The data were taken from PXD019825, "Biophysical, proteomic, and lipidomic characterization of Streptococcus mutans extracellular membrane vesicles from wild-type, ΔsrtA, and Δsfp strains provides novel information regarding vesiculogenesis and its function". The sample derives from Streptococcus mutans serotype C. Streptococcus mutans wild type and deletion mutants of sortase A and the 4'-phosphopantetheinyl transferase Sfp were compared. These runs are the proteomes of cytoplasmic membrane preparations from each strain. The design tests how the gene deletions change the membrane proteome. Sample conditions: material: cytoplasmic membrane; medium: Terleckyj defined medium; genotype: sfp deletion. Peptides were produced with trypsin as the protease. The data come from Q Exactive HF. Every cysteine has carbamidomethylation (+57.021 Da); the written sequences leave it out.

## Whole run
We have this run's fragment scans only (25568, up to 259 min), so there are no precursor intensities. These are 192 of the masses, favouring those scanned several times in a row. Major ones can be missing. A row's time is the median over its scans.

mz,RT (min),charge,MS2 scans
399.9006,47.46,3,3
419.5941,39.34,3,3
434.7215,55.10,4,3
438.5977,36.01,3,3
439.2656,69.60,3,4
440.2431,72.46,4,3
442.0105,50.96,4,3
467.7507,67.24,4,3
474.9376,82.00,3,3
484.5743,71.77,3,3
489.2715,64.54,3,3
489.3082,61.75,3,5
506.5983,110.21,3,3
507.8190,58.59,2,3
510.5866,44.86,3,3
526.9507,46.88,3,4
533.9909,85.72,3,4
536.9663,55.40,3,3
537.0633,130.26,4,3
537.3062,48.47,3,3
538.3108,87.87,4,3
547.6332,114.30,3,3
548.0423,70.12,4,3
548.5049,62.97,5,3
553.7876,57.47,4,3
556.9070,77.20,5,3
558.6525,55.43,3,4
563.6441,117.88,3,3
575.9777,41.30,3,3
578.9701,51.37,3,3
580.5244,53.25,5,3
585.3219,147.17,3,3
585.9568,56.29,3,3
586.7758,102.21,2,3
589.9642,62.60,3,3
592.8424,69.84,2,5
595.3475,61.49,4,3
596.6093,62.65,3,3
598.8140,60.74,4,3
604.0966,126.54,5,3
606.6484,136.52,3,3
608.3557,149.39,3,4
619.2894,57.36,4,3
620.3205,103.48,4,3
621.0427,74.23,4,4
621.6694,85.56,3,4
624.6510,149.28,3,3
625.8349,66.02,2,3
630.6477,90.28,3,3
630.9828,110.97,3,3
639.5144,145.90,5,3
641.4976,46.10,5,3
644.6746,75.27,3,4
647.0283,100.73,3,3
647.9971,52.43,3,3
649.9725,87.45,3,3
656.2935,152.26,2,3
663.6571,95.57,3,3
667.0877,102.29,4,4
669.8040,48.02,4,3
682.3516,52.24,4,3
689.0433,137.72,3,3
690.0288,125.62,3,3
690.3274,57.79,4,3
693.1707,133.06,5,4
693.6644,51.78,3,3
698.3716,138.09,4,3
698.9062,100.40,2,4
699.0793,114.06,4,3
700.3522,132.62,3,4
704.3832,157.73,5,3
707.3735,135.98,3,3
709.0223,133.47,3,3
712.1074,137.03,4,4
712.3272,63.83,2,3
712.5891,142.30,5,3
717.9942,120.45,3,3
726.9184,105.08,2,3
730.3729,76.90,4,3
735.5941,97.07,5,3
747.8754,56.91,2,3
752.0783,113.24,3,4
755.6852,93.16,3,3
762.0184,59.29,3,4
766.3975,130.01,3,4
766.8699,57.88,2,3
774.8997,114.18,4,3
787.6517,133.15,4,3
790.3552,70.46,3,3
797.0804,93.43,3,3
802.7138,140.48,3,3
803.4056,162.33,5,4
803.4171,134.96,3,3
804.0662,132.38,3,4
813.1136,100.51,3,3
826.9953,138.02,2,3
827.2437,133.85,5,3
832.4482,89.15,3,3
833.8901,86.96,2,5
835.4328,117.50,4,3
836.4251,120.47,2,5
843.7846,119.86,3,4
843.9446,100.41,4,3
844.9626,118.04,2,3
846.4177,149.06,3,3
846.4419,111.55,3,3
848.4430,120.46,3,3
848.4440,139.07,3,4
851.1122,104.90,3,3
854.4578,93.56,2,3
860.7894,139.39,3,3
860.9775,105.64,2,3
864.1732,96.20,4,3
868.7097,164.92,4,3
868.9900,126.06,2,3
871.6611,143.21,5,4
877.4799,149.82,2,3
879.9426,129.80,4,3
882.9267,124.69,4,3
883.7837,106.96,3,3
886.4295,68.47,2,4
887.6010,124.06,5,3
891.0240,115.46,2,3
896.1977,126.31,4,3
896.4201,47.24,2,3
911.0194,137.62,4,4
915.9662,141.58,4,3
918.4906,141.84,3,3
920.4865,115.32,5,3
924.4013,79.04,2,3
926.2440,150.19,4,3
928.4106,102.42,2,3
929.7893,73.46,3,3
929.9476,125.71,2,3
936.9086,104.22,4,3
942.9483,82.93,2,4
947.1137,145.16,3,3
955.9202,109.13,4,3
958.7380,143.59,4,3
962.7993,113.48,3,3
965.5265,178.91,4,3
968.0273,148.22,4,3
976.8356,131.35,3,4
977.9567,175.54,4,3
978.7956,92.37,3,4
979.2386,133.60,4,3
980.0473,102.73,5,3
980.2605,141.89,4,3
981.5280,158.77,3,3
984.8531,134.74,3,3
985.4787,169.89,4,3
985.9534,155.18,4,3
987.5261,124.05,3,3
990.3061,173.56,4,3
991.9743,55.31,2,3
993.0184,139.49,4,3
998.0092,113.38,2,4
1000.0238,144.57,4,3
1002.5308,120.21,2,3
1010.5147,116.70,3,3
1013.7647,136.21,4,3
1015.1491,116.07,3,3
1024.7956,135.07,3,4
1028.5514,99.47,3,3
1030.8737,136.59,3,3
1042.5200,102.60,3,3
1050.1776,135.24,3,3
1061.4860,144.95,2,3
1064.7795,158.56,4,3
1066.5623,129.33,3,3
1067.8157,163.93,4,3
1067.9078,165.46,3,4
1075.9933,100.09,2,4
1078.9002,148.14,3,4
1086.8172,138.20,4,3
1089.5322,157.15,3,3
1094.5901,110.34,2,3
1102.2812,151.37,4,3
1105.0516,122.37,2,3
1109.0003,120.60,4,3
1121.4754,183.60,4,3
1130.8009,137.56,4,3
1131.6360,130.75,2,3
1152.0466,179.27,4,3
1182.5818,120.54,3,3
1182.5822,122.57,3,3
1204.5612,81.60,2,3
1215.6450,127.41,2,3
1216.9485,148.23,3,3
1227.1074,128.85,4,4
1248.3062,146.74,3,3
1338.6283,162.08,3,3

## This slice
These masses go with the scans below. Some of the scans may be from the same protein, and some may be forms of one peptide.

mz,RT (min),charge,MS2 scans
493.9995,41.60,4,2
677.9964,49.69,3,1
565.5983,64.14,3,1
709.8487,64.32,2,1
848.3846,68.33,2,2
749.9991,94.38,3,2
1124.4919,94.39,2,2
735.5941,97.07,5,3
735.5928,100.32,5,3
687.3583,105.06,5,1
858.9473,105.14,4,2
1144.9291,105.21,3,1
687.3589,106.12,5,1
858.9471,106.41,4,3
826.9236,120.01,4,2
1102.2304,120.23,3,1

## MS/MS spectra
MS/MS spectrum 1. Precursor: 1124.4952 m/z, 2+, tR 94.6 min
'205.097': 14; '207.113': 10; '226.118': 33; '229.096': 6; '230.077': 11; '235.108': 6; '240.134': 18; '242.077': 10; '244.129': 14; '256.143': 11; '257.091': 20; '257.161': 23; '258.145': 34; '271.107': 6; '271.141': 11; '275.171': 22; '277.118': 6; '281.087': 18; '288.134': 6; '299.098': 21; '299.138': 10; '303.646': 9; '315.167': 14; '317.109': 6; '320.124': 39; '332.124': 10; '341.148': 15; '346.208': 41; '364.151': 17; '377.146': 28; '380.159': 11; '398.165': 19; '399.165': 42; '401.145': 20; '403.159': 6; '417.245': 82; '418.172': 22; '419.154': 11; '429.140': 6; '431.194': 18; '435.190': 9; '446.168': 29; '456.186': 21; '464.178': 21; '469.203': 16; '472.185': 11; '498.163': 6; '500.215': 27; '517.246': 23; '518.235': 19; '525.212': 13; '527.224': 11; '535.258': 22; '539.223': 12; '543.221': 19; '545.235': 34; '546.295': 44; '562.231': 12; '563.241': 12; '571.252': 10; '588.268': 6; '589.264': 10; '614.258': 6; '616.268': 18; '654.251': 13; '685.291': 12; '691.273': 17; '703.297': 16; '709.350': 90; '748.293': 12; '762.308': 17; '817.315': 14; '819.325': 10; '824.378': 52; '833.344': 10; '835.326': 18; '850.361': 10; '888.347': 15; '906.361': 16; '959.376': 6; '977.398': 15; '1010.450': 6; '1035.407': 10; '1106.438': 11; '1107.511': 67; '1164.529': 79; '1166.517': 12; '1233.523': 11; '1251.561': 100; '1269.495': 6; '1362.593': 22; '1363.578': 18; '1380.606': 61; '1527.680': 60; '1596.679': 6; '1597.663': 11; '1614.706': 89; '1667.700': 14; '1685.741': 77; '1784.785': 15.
Explained peaks: y11 at 1251.56; y6 at 709.35; y14 at 1614.71; y4 at 417.25; y10 at 1164.53; y15 at 1685.74; y9 at 1107.51; y12 at 1380.61; y13 at 1527.68; y7 at 824.38; internal PWD at 399.17; y3 at 346.21; b3 at 320.12; y2-NH3 at 258.15; b6-H2O at 545.24; internal GSV-H2O at 226.12; b5-H2O at 446.17; b4 at 377.15; y2-H2O at 257.16; y2 at 275.17; y12-H2O at 1362.59; internal GPWD at 456.19; b5 at 464.18; b7-H2O at 616.27; y12-NH3 at 1363.58; internal PWDYEA at 762.31; internal SFE at 364.15; internal PWDYE at 691.27; b8-H2O at 703.30; internal GSVA at 315.17; b2 at 205.10; internal GSV at 244.13; internal PWDY at 562.23; b6 at 563.24; internal AAQ at 271.14; internal GDG at 230.08; internal SF-CO at 207.11; internal ASFE at 435.19; y8 at 1010.45; internal FE at 277.12; internal SF at 235.11; internal GDGS at 317.11
Peptide matches:
#1 FGDGSVASFESGPWDYEAAQK 0.99

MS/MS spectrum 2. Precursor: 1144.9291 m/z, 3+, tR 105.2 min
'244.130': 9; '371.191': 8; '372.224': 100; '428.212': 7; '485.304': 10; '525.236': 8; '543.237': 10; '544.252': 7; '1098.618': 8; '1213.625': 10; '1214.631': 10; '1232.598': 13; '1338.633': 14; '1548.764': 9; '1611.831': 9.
Explained peaks: y3 at 372.22; b12 at 1232.60; y11 isotope at 1214.63; y4 at 485.30; internal PSTAAD at 543.24; y11 at 1213.63; b2 at 244.13; y10 at 1098.62; internal IQE at 371.19; b4 at 428.21
Peptide matches:
#1 KDPSTAADVFSLPHDQLGQLVDSGVIQEIPQK 0.60

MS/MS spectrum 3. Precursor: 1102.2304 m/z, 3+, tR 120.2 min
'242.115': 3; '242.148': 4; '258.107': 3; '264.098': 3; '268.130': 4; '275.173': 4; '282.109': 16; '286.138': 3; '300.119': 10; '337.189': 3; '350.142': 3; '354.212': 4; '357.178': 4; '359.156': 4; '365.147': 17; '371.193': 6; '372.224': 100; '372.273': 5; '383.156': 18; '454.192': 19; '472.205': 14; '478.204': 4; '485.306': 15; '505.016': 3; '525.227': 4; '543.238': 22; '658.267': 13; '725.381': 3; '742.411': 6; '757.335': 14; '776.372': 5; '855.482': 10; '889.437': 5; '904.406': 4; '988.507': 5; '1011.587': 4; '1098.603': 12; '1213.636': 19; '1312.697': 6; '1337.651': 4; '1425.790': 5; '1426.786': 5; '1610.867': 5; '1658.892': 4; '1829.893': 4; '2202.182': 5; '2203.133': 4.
Explained peaks: y3 at 372.22; b6 at 543.24; y11 at 1213.64; b5-H2O at 454.19; b4-H2O at 383.16; b3-H2O at 282.11; y4 at 485.31; b8 at 757.34; b5 at 472.21; b7 at 658.27; y10 at 1098.60; y7 at 855.48; b3 at 300.12; y6 at 742.41; y12 at 1312.70; internal IQE at 371.19; y13 isotope at 1426.79; y15 at 1610.87; y13 at 1425.79; internal QL at 242.15; internal TAAD at 359.16; y3-H2O at 354.21; internal PST-H2O at 268.13; internal PHDQ at 478.20; b6-H2O at 525.23; y2 at 275.17; b26-NH3++ at 1337.65; b9 at 904.41; y9 at 1011.59; internal DQL at 357.18; y6-NH3 at 725.38; internal PST at 286.14; internal QE at 258.11; internal PHD at 350.14
Peptide matches:
#1 DPSTAADVFSLPHDQLGQLVDSGVIQEIPQK 0.99

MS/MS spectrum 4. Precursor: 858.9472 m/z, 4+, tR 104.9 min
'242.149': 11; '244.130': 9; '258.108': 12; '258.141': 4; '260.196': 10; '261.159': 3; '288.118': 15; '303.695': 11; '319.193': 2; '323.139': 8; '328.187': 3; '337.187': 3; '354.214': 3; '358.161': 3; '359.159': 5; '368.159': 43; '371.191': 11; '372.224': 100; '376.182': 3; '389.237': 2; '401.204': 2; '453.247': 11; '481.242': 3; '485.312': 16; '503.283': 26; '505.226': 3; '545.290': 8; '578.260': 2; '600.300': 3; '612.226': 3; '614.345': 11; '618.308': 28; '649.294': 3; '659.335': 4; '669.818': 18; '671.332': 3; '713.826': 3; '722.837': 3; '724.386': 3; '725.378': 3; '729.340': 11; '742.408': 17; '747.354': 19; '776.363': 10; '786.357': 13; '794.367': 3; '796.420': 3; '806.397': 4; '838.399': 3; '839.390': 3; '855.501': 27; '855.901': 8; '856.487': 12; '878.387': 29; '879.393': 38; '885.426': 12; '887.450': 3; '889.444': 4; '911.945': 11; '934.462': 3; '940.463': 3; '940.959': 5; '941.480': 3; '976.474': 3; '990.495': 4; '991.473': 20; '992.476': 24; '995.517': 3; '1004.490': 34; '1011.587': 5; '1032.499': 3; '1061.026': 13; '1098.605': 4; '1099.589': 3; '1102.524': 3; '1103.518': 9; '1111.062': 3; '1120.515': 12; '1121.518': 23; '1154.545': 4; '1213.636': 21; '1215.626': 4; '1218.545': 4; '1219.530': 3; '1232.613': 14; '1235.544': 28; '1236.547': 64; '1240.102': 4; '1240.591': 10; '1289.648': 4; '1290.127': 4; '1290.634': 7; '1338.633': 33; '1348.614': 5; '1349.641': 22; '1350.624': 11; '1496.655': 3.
Compared with scan 3, the neutral mass is about 128.09 Da heavier. Shared peaks include scan 3's y3, y4, y6, y7, y9, y10 and y11. Moved by the same mass: scan 3's b5 to 600.30 (b6 here), b6 to 671.33 (b7 here), b7 to 786.36 (b8 here), b8 to 885.43 (b9 here), b9 to 1032.50 (b10 here).
Explained peaks: y3 at 372.22; b19++ at 1004.49; y7 at 855.50; y11 at 1213.64; y6 at 742.41; y4 at 485.31; b12 at 1232.61; b20++ at 1061.03; b8 at 786.36; internal AAD at 258.11; b9 at 885.43; y5 at 614.35; b17++ at 911.95; internal IQE at 371.19; b2 at 244.13; internal TAAD at 359.16; y9 at 1011.59; b18++ isotope at 940.96; b25++ at 1289.65; y2-NH3 at 258.14; y10 at 1098.61; b24++ at 1240.10; b6 at 600.30; b11-NH3 at 1102.52; internal LVD at 328.19; y3-H2O at 354.21; b18++ at 940.46; b10 at 1032.50; y6-NH3 at 725.38; b7 at 671.33; y6-H2O at 724.39
Peptide matches:
#1 KDPSTAADVFSLPHDQLGQLVDSGVIQEIPQK 0.99
Probably mixed in: TADLPAGRDETTSFVLVDPLPSGYQFNPEATK (4+, m/z 859.93): b3 at 288.12; b4 at 401.20; y5 at 545.29; y6 at 659.34; y8 at 934.46; y10 at 1154.55; y12 at 1338.63

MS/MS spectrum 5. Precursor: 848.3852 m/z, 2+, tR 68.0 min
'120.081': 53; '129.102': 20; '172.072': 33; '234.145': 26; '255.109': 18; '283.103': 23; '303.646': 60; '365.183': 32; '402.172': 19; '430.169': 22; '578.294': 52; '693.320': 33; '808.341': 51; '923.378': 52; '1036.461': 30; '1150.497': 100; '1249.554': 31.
Explained peaks: y10 at 1150.50; imm. F at 120.08; y8 at 923.38; y5 at 578.29; y7 at 808.34; y6 at 693.32; b2 at 172.07; y3 at 365.18; y11 at 1249.55; y9 at 1036.46; y2 at 234.15; b4-NH3 at 283.10; b5-NH3 at 430.17; y1-H2O at 129.10
Peptide matches:
#1 GNAGFVNLDDN[Deamidated]NVMSK 0.85
#2 GNAGFVNLDDNN[Deamidated]VMSK 0.10

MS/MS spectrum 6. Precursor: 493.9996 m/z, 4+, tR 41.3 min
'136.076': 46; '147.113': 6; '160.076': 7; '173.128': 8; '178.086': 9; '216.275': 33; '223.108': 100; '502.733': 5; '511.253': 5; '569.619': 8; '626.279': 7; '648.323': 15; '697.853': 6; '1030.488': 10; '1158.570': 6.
Explained peaks: a2 at 223.11; imm. Y at 136.08; y10++ at 648.32; y8 at 1030.49; y5 at 626.28; y9 at 1158.57; y11++ at 697.85; y1 at 147.11; y4 at 511.25
Peptide matches:
#1 SYQSIVHKFEKDSNYK 0.90

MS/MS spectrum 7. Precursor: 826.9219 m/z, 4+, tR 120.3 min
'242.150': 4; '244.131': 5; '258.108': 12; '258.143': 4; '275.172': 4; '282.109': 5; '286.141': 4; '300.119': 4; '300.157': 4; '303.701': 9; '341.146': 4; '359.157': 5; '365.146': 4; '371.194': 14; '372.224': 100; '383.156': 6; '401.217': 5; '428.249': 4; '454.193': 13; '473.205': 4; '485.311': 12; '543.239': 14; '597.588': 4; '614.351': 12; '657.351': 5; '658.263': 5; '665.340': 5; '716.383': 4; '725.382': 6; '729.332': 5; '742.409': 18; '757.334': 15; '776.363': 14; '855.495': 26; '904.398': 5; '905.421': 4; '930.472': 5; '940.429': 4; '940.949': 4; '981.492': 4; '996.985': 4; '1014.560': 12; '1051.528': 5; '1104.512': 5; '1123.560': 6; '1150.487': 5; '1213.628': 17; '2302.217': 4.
Same neutral mass as scan 3, at another charge and at about the same time. Shared peaks include that scan's b8, b9, y2, y3, y4, y6, y7 and y11.
Explained peaks: y3 at 372.22; y7 at 855.50; y6 at 742.41; y11 at 1213.63; b8 at 757.33; b6 at 543.24; internal IQE at 371.19; b5-H2O at 454.19; y5 at 614.35; internal QE at 258.11; y4 at 485.31; b4-H2O at 383.16; y6-NH3 at 725.38; b11 at 1104.51; internal TAA at 244.13; b7 at 658.26; b9 at 904.40; internal TAAD at 359.16; b3-H2O at 282.11; b19++ at 996.99; internal QL at 242.15; b3 at 300.12; b18++ at 940.43; y7++ at 428.25; y2-NH3 at 258.14; internal PST at 286.14; y2 at 275.17
Peptide matches:
#1 DPSTAADVFSLPHDQLGQLVDSGVIQEIPQK 0.99

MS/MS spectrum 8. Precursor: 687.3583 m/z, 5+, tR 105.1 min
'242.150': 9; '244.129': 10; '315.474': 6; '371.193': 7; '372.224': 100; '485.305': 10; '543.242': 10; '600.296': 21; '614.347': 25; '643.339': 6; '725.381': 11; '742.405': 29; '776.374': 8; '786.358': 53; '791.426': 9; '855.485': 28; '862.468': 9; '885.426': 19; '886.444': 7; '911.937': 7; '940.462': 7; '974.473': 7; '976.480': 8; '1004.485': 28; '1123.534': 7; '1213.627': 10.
Same neutral mass as scan 4, at another charge and at about the same time. The peaks in common include scan 4's b18++, b19++, y3, y4, y5, y6, y7 and y11.
Explained peaks: y3 at 372.22; b8 at 786.36; y6 at 742.41; y7 at 855.49; b19++ at 1004.49; y5 at 614.35; b6 at 600.30; b9 at 885.43; y6-NH3 at 725.38; y4 at 485.31; b2 at 244.13; y11 at 1213.63; internal QL at 242.15; y16++ at 862.47; b17++ at 911.94; b18++ at 940.46; internal IQE at 371.19
Peptide matches:
#1 KDPSTAADVFSLPHDQLGQLVDSGVIQEIPQK 0.90

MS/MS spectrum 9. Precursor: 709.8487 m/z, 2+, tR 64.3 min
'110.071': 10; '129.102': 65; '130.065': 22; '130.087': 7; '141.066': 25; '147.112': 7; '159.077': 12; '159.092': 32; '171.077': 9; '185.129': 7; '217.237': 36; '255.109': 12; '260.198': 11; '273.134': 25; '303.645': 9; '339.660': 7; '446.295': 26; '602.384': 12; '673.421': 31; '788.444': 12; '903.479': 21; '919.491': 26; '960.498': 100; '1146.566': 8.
Explained peaks: y10 at 960.50; y1-H2O at 129.10; imm. W at 159.09; y7 at 673.42; y4 at 446.30; b2-H2O at 141.07; y9 at 903.48; y6 at 602.38; y8 at 788.44; b3-H2O at 255.11; b2 at 159.08; y2 at 260.20; y11 at 1146.57; y1 at 147.11; y1-NH3 at 130.09
Peptide matches:
#1 GTNWGN[Deamidated]DAGVSVLK 0.99

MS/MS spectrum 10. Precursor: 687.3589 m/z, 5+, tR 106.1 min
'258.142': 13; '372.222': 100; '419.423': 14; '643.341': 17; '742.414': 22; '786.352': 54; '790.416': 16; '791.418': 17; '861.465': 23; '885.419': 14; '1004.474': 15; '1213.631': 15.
Same neutral mass as scan 4, in a different charge state. Recurring here: scan 4's b8, b9, b19++, y3, y6 and y11.
Explained peaks: y3 at 372.22; b8 at 786.35; y6 at 742.41; y11 at 1213.63; b19++ at 1004.47; b9 at 885.42; y2-NH3 at 258.14
Peptide matches:
#1 KDPSTAADVFSLPHDQLGQLVDSGVIQEIPQK 0.60

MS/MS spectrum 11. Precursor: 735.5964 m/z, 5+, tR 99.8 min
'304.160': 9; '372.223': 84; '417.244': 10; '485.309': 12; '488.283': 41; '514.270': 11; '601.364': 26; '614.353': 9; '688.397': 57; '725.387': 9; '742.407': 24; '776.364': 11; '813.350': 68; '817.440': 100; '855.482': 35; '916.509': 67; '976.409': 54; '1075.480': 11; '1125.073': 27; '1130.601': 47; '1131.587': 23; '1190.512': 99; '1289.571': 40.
Relative to scan 4, this peptide measures about 241.19 Da heavier. Recurring here: scan 4's y3, y5, y6 and y7. Moved by the same mass, divided by the ion's charge: scan 4's b2 to 485.31 (b4 here), b19++ to 1125.07 (b21++ here).
Explained peaks: y3 at 372.22; y7 at 855.48; b21++ at 1125.07; y6 at 742.41; b4 at 485.31; b10++ at 514.27; y6-NH3 at 725.39; y5 at 614.35
Peptide matches:
#1 IKKDPSTAADVFSLPHDQLGQLVDSGVIQEIPQK 0.60

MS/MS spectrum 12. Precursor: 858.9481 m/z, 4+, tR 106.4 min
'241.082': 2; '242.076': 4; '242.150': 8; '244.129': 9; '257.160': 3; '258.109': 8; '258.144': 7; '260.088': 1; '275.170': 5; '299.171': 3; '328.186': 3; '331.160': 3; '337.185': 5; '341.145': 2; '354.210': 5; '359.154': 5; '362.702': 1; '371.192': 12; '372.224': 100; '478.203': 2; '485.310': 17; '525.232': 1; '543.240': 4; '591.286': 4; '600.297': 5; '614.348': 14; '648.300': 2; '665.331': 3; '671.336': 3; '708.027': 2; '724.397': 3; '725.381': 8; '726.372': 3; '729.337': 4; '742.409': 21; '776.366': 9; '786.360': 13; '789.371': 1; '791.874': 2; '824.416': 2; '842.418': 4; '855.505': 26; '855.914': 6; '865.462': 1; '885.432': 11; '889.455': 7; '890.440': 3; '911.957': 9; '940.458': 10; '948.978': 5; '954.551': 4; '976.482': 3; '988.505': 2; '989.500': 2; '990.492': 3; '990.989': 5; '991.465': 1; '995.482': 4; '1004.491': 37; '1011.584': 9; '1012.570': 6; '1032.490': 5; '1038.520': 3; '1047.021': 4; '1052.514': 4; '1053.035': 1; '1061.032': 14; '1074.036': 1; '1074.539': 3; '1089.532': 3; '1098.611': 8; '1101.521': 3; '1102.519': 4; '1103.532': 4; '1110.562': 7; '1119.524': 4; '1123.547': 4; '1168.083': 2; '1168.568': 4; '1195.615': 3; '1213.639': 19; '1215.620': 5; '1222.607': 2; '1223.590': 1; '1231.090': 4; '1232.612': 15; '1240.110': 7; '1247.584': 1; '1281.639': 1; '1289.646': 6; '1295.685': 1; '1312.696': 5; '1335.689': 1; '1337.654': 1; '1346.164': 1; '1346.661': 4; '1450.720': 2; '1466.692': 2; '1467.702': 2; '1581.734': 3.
Same precursor as scan 4, but 2 min later. The peaks in common include scan 4's y3, y4, y5, y6, y7, y9, y10 and y11.
Explained peaks: y3 at 372.22; b19++ at 1004.49; y7 at 855.51; y6 at 742.41; y11 at 1213.64; y4 at 485.31; b12 at 1232.61; b20++ at 1061.03; y5 at 614.35; b8 at 786.36; internal IQE at 371.19; b9 at 885.43; b18++ at 940.46; b17++ at 911.96; y9 at 1011.58; b2 at 244.13; y10 at 1098.61; internal QE at 258.11; internal QL at 242.15; y6-NH3 at 725.38; b24++ at 1240.11; y2-NH3 at 258.14; b21++ at 1110.56; b25++ at 1289.65; y3-H2O at 354.21; y12 at 1312.70; b10 at 1032.49; y2 at 275.17; b6 at 600.30; internal TAAD at 359.15; y8 at 954.55; b11 at 1119.52; internal PSTAAD at 543.24; b26++ isotope at 1346.66; b19-H2O++ at 995.48; internal PHDQL at 591.29; b20-NH3++ at 1052.51; b11-NH3 at 1102.52; b24-H2O++ at 1231.09; internal DSG-H2O at 242.08; b7 at 671.34; b11-H2O at 1101.52; b13++ at 665.33; internal LVD at 328.19; y2-H2O at 257.16; y11-H2O at 1195.62; y6-H2O at 724.40; y5-NH3++ at 299.17; internal STAA at 331.16; b15 at 1581.73; internal PHDQ at 478.20; b22++ at 1168.08; internal DSG at 260.09; b26-NH3++ at 1337.65; y6-H2O++ at 362.70; y12-NH3 at 1295.69; b26++ at 1346.16
Peptide matches:
#1 KDPSTAADVFSLPHDQLGQLVDSGVIQEIPQK 0.99

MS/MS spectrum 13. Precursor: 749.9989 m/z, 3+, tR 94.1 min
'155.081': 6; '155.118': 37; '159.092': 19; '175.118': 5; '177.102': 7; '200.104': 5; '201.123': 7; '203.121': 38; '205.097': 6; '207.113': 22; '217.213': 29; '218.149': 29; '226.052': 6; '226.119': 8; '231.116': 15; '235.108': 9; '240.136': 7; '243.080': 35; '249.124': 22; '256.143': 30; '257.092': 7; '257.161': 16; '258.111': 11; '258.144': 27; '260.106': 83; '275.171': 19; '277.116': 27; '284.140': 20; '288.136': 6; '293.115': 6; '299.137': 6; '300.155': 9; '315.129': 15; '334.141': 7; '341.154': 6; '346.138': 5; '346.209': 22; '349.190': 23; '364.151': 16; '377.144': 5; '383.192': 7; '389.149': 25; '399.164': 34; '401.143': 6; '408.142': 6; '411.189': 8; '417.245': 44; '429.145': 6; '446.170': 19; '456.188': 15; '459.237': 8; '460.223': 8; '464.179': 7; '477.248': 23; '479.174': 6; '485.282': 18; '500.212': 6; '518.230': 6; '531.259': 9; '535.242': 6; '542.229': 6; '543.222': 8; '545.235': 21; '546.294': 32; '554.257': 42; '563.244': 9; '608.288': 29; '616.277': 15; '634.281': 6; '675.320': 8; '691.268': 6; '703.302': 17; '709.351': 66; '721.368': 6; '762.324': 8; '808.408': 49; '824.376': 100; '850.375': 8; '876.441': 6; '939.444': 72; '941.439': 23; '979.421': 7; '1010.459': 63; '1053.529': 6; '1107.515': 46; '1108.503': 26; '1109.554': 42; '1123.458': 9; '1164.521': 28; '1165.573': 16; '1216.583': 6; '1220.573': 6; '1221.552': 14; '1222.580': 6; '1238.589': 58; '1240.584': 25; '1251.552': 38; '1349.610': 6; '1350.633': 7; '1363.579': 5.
The same neutral mass as scan 1, in a different charge state. Recurring here: that scan's y3, y4, y6, y7, y8, y9, y10 and y11.
Explained peaks: y7 at 824.38; y6 at 709.35; y8 at 1010.46; y9 at 1107.52; y4 at 417.25; y9++ at 554.26; y11 at 1251.55; internal PWD at 399.16; y5 at 546.29; y10 at 1164.52; y2-NH3 at 258.14; y3 at 346.21; b6-H2O at 545.24; y2 at 275.17; b5-H2O at 446.17; imm. W at 159.09; b8-H2O at 703.30; y2-H2O at 257.16; internal SFE at 364.15; internal GPWD at 456.19; b7-H2O at 616.28; b6 at 563.24; b12-H2O at 1123.46; b9-H2O at 850.38; b10-H2O at 979.42; a2 at 177.10; b5 at 464.18; b2 at 205.10; b7 at 634.28; internal DYEA at 479.17; internal DYE at 408.14; internal PWDYE at 691.27; internal SFE-H2O at 346.14; b4 at 377.14; y12-NH3 at 1363.58
Peptide matches:
#1 FGDGSVASFESGPWDYEAAQK 0.99

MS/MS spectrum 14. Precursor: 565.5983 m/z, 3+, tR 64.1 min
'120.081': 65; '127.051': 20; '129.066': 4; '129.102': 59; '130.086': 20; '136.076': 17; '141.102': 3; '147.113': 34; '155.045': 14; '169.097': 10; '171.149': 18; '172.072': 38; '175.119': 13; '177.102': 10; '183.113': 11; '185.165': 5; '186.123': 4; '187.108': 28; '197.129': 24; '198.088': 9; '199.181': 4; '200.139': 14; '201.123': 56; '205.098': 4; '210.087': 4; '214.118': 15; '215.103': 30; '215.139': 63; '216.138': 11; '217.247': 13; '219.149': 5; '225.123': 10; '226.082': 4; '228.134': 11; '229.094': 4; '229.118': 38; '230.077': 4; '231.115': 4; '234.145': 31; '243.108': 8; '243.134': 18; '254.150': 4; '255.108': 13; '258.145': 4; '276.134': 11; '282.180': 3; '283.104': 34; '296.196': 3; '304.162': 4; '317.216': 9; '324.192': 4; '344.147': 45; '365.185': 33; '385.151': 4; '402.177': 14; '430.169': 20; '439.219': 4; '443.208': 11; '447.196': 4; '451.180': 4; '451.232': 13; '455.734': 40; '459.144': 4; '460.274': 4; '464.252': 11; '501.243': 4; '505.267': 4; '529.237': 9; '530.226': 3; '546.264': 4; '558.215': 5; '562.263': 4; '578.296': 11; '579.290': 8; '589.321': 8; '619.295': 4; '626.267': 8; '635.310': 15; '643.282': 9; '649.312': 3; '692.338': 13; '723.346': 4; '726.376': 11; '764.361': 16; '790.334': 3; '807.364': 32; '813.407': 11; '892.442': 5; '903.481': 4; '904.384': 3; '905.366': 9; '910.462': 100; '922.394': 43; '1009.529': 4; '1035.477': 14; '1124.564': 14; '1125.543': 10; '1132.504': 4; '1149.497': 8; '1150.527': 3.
Compared with scan 5, the neutral mass is about 0.98 Da lighter. The peaks in common include scan 5's b2, y2, y3 and y5. Moved by the same mass: that scan's y6 to 692.34, y7 to 807.36, y8 to 922.39, y9 to 1035.48.
Explained peaks: imm. F at 120.08; y1-H2O at 129.10; internal LDD at 344.15; y8 at 922.39; b2 at 172.07; b4-NH3 at 283.10; y1 at 147.11; y3 at 365.19; y7 at 807.36; y2 at 234.15; y1-NH3 at 130.09; b5-NH3 at 430.17; b2-NH3 at 155.05; y9 at 1035.48; y6 at 692.34; internal AGF at 276.13; y5 at 578.30; y4 at 464.25; b7-NH3 at 643.28; y8-NH3 at 905.37; b6-NH3 at 529.24; b3 at 243.11; internal DDNN at 459.14; b6 at 546.26; b5 at 447.20; b3-NH3 at 226.08; y10-NH3 at 1132.50; y8-H2O at 904.38; y7-NH3 at 790.33
Peptide matches:
#1 GNAGFVNLDDNNVMSK 0.99
Probably mixed in: ELVDIDVPSHELAEK (3+, m/z 565.29): b2 at 243.13; y4 at 460.27; y5 at 589.32; y6 at 726.38; y7 at 813.41; y8 at 910.46; y9 at 1009.53

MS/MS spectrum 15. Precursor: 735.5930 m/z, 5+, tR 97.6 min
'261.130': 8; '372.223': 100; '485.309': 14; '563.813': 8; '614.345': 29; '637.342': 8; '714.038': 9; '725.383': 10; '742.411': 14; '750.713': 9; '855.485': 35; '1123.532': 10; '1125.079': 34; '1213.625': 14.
Against scan 12, the neutral mass is about 241.17 Da heavier. Shared peaks include scan 12's y3, y5, y6, y7 and y11. Moved by the same mass, divided by the ion's charge: scan 12's b19++ to 1125.08 (b21++ here).
Explained peaks: y3 at 372.22; y7 at 855.49; b21++ at 1125.08; y5 at 614.35; y11 at 1213.63; b4 at 485.31; y6 at 742.41; y6-NH3 at 725.38; b12++ at 637.34; b11++ at 563.81
Peptide matches:
#1 IKKDPSTAADVFSLPHDQLGQLVDSGVIQEIPQK 0.90

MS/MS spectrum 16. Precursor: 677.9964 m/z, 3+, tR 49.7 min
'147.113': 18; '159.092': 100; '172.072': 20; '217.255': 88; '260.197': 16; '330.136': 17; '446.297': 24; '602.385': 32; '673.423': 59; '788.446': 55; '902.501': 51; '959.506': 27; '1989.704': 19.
Relative to scan 9, this peptide measures about 613.28 Da heavier. The peaks in common include that scan's y1, y2, y4, y6, y7 and y8.
Explained peaks: imm. W at 159.09; y7 at 673.42; y8 at 788.45; y9 at 902.50; y6 at 602.39; y10 at 959.51; y4 at 446.30; b2 at 172.07; y1 at 147.11; y2 at 260.20
Peptide matches:
#1 NGEDAKGTNWGNDAGVSVLK 0.90

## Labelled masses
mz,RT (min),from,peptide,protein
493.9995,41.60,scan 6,SYQSIVHKFEKDSNYK,malX
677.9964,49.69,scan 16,NGEDAKGTNWGNDAGVSVLK,malX
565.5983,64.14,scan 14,GNAGFVNLDDNNVMSK,malX
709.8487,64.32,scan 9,GTNWGN[Deamidated]DAGVSVLK,malX
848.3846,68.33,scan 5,GNAGFVNLDDN[Deamidated]NVMSK (site uncertain),malX
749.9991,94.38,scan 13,FGDGSVASFESGPWDYEAAQK,malX
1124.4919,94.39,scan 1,FGDGSVASFESGPWDYEAAQK,malX
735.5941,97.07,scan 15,IKKDPSTAADVFSLPHDQLGQLVDSGVIQEIPQK,malX
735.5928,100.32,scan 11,IKKDPSTAADVFSLPHDQLGQLVDSGVIQEIPQK (uncertain),"malX, if the peptide is right"
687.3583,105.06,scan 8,KDPSTAADVFSLPHDQLGQLVDSGVIQEIPQK,malX
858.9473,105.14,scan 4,KDPSTAADVFSLPHDQLGQLVDSGVIQEIPQK,malX
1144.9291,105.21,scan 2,KDPSTAADVFSLPHDQLGQLVDSGVIQEIPQK (uncertain),"malX, if the peptide is right"
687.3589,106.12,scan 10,KDPSTAADVFSLPHDQLGQLVDSGVIQEIPQK (uncertain),"malX, if the peptide is right"
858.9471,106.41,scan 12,KDPSTAADVFSLPHDQLGQLVDSGVIQEIPQK,malX
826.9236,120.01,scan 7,DPSTAADVFSLPHDQLGQLVDSGVIQEIPQK,malX
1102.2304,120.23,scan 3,DPSTAADVFSLPHDQLGQLVDSGVIQEIPQK,malX

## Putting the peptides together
- Scans 1, 3, 4, 5, 6, 7, 8, 9, 12, 13, 14, 15 and 16: 8 peptides of Maltose/maltodextrin ABC transporter, sugar-binding protein MalX (malX, Q8DT28). These scans cover residues 50-65, 80-113, 199-218 and 225-261 of its 415 residues. Scans 2, 10 and 11 may belong here too.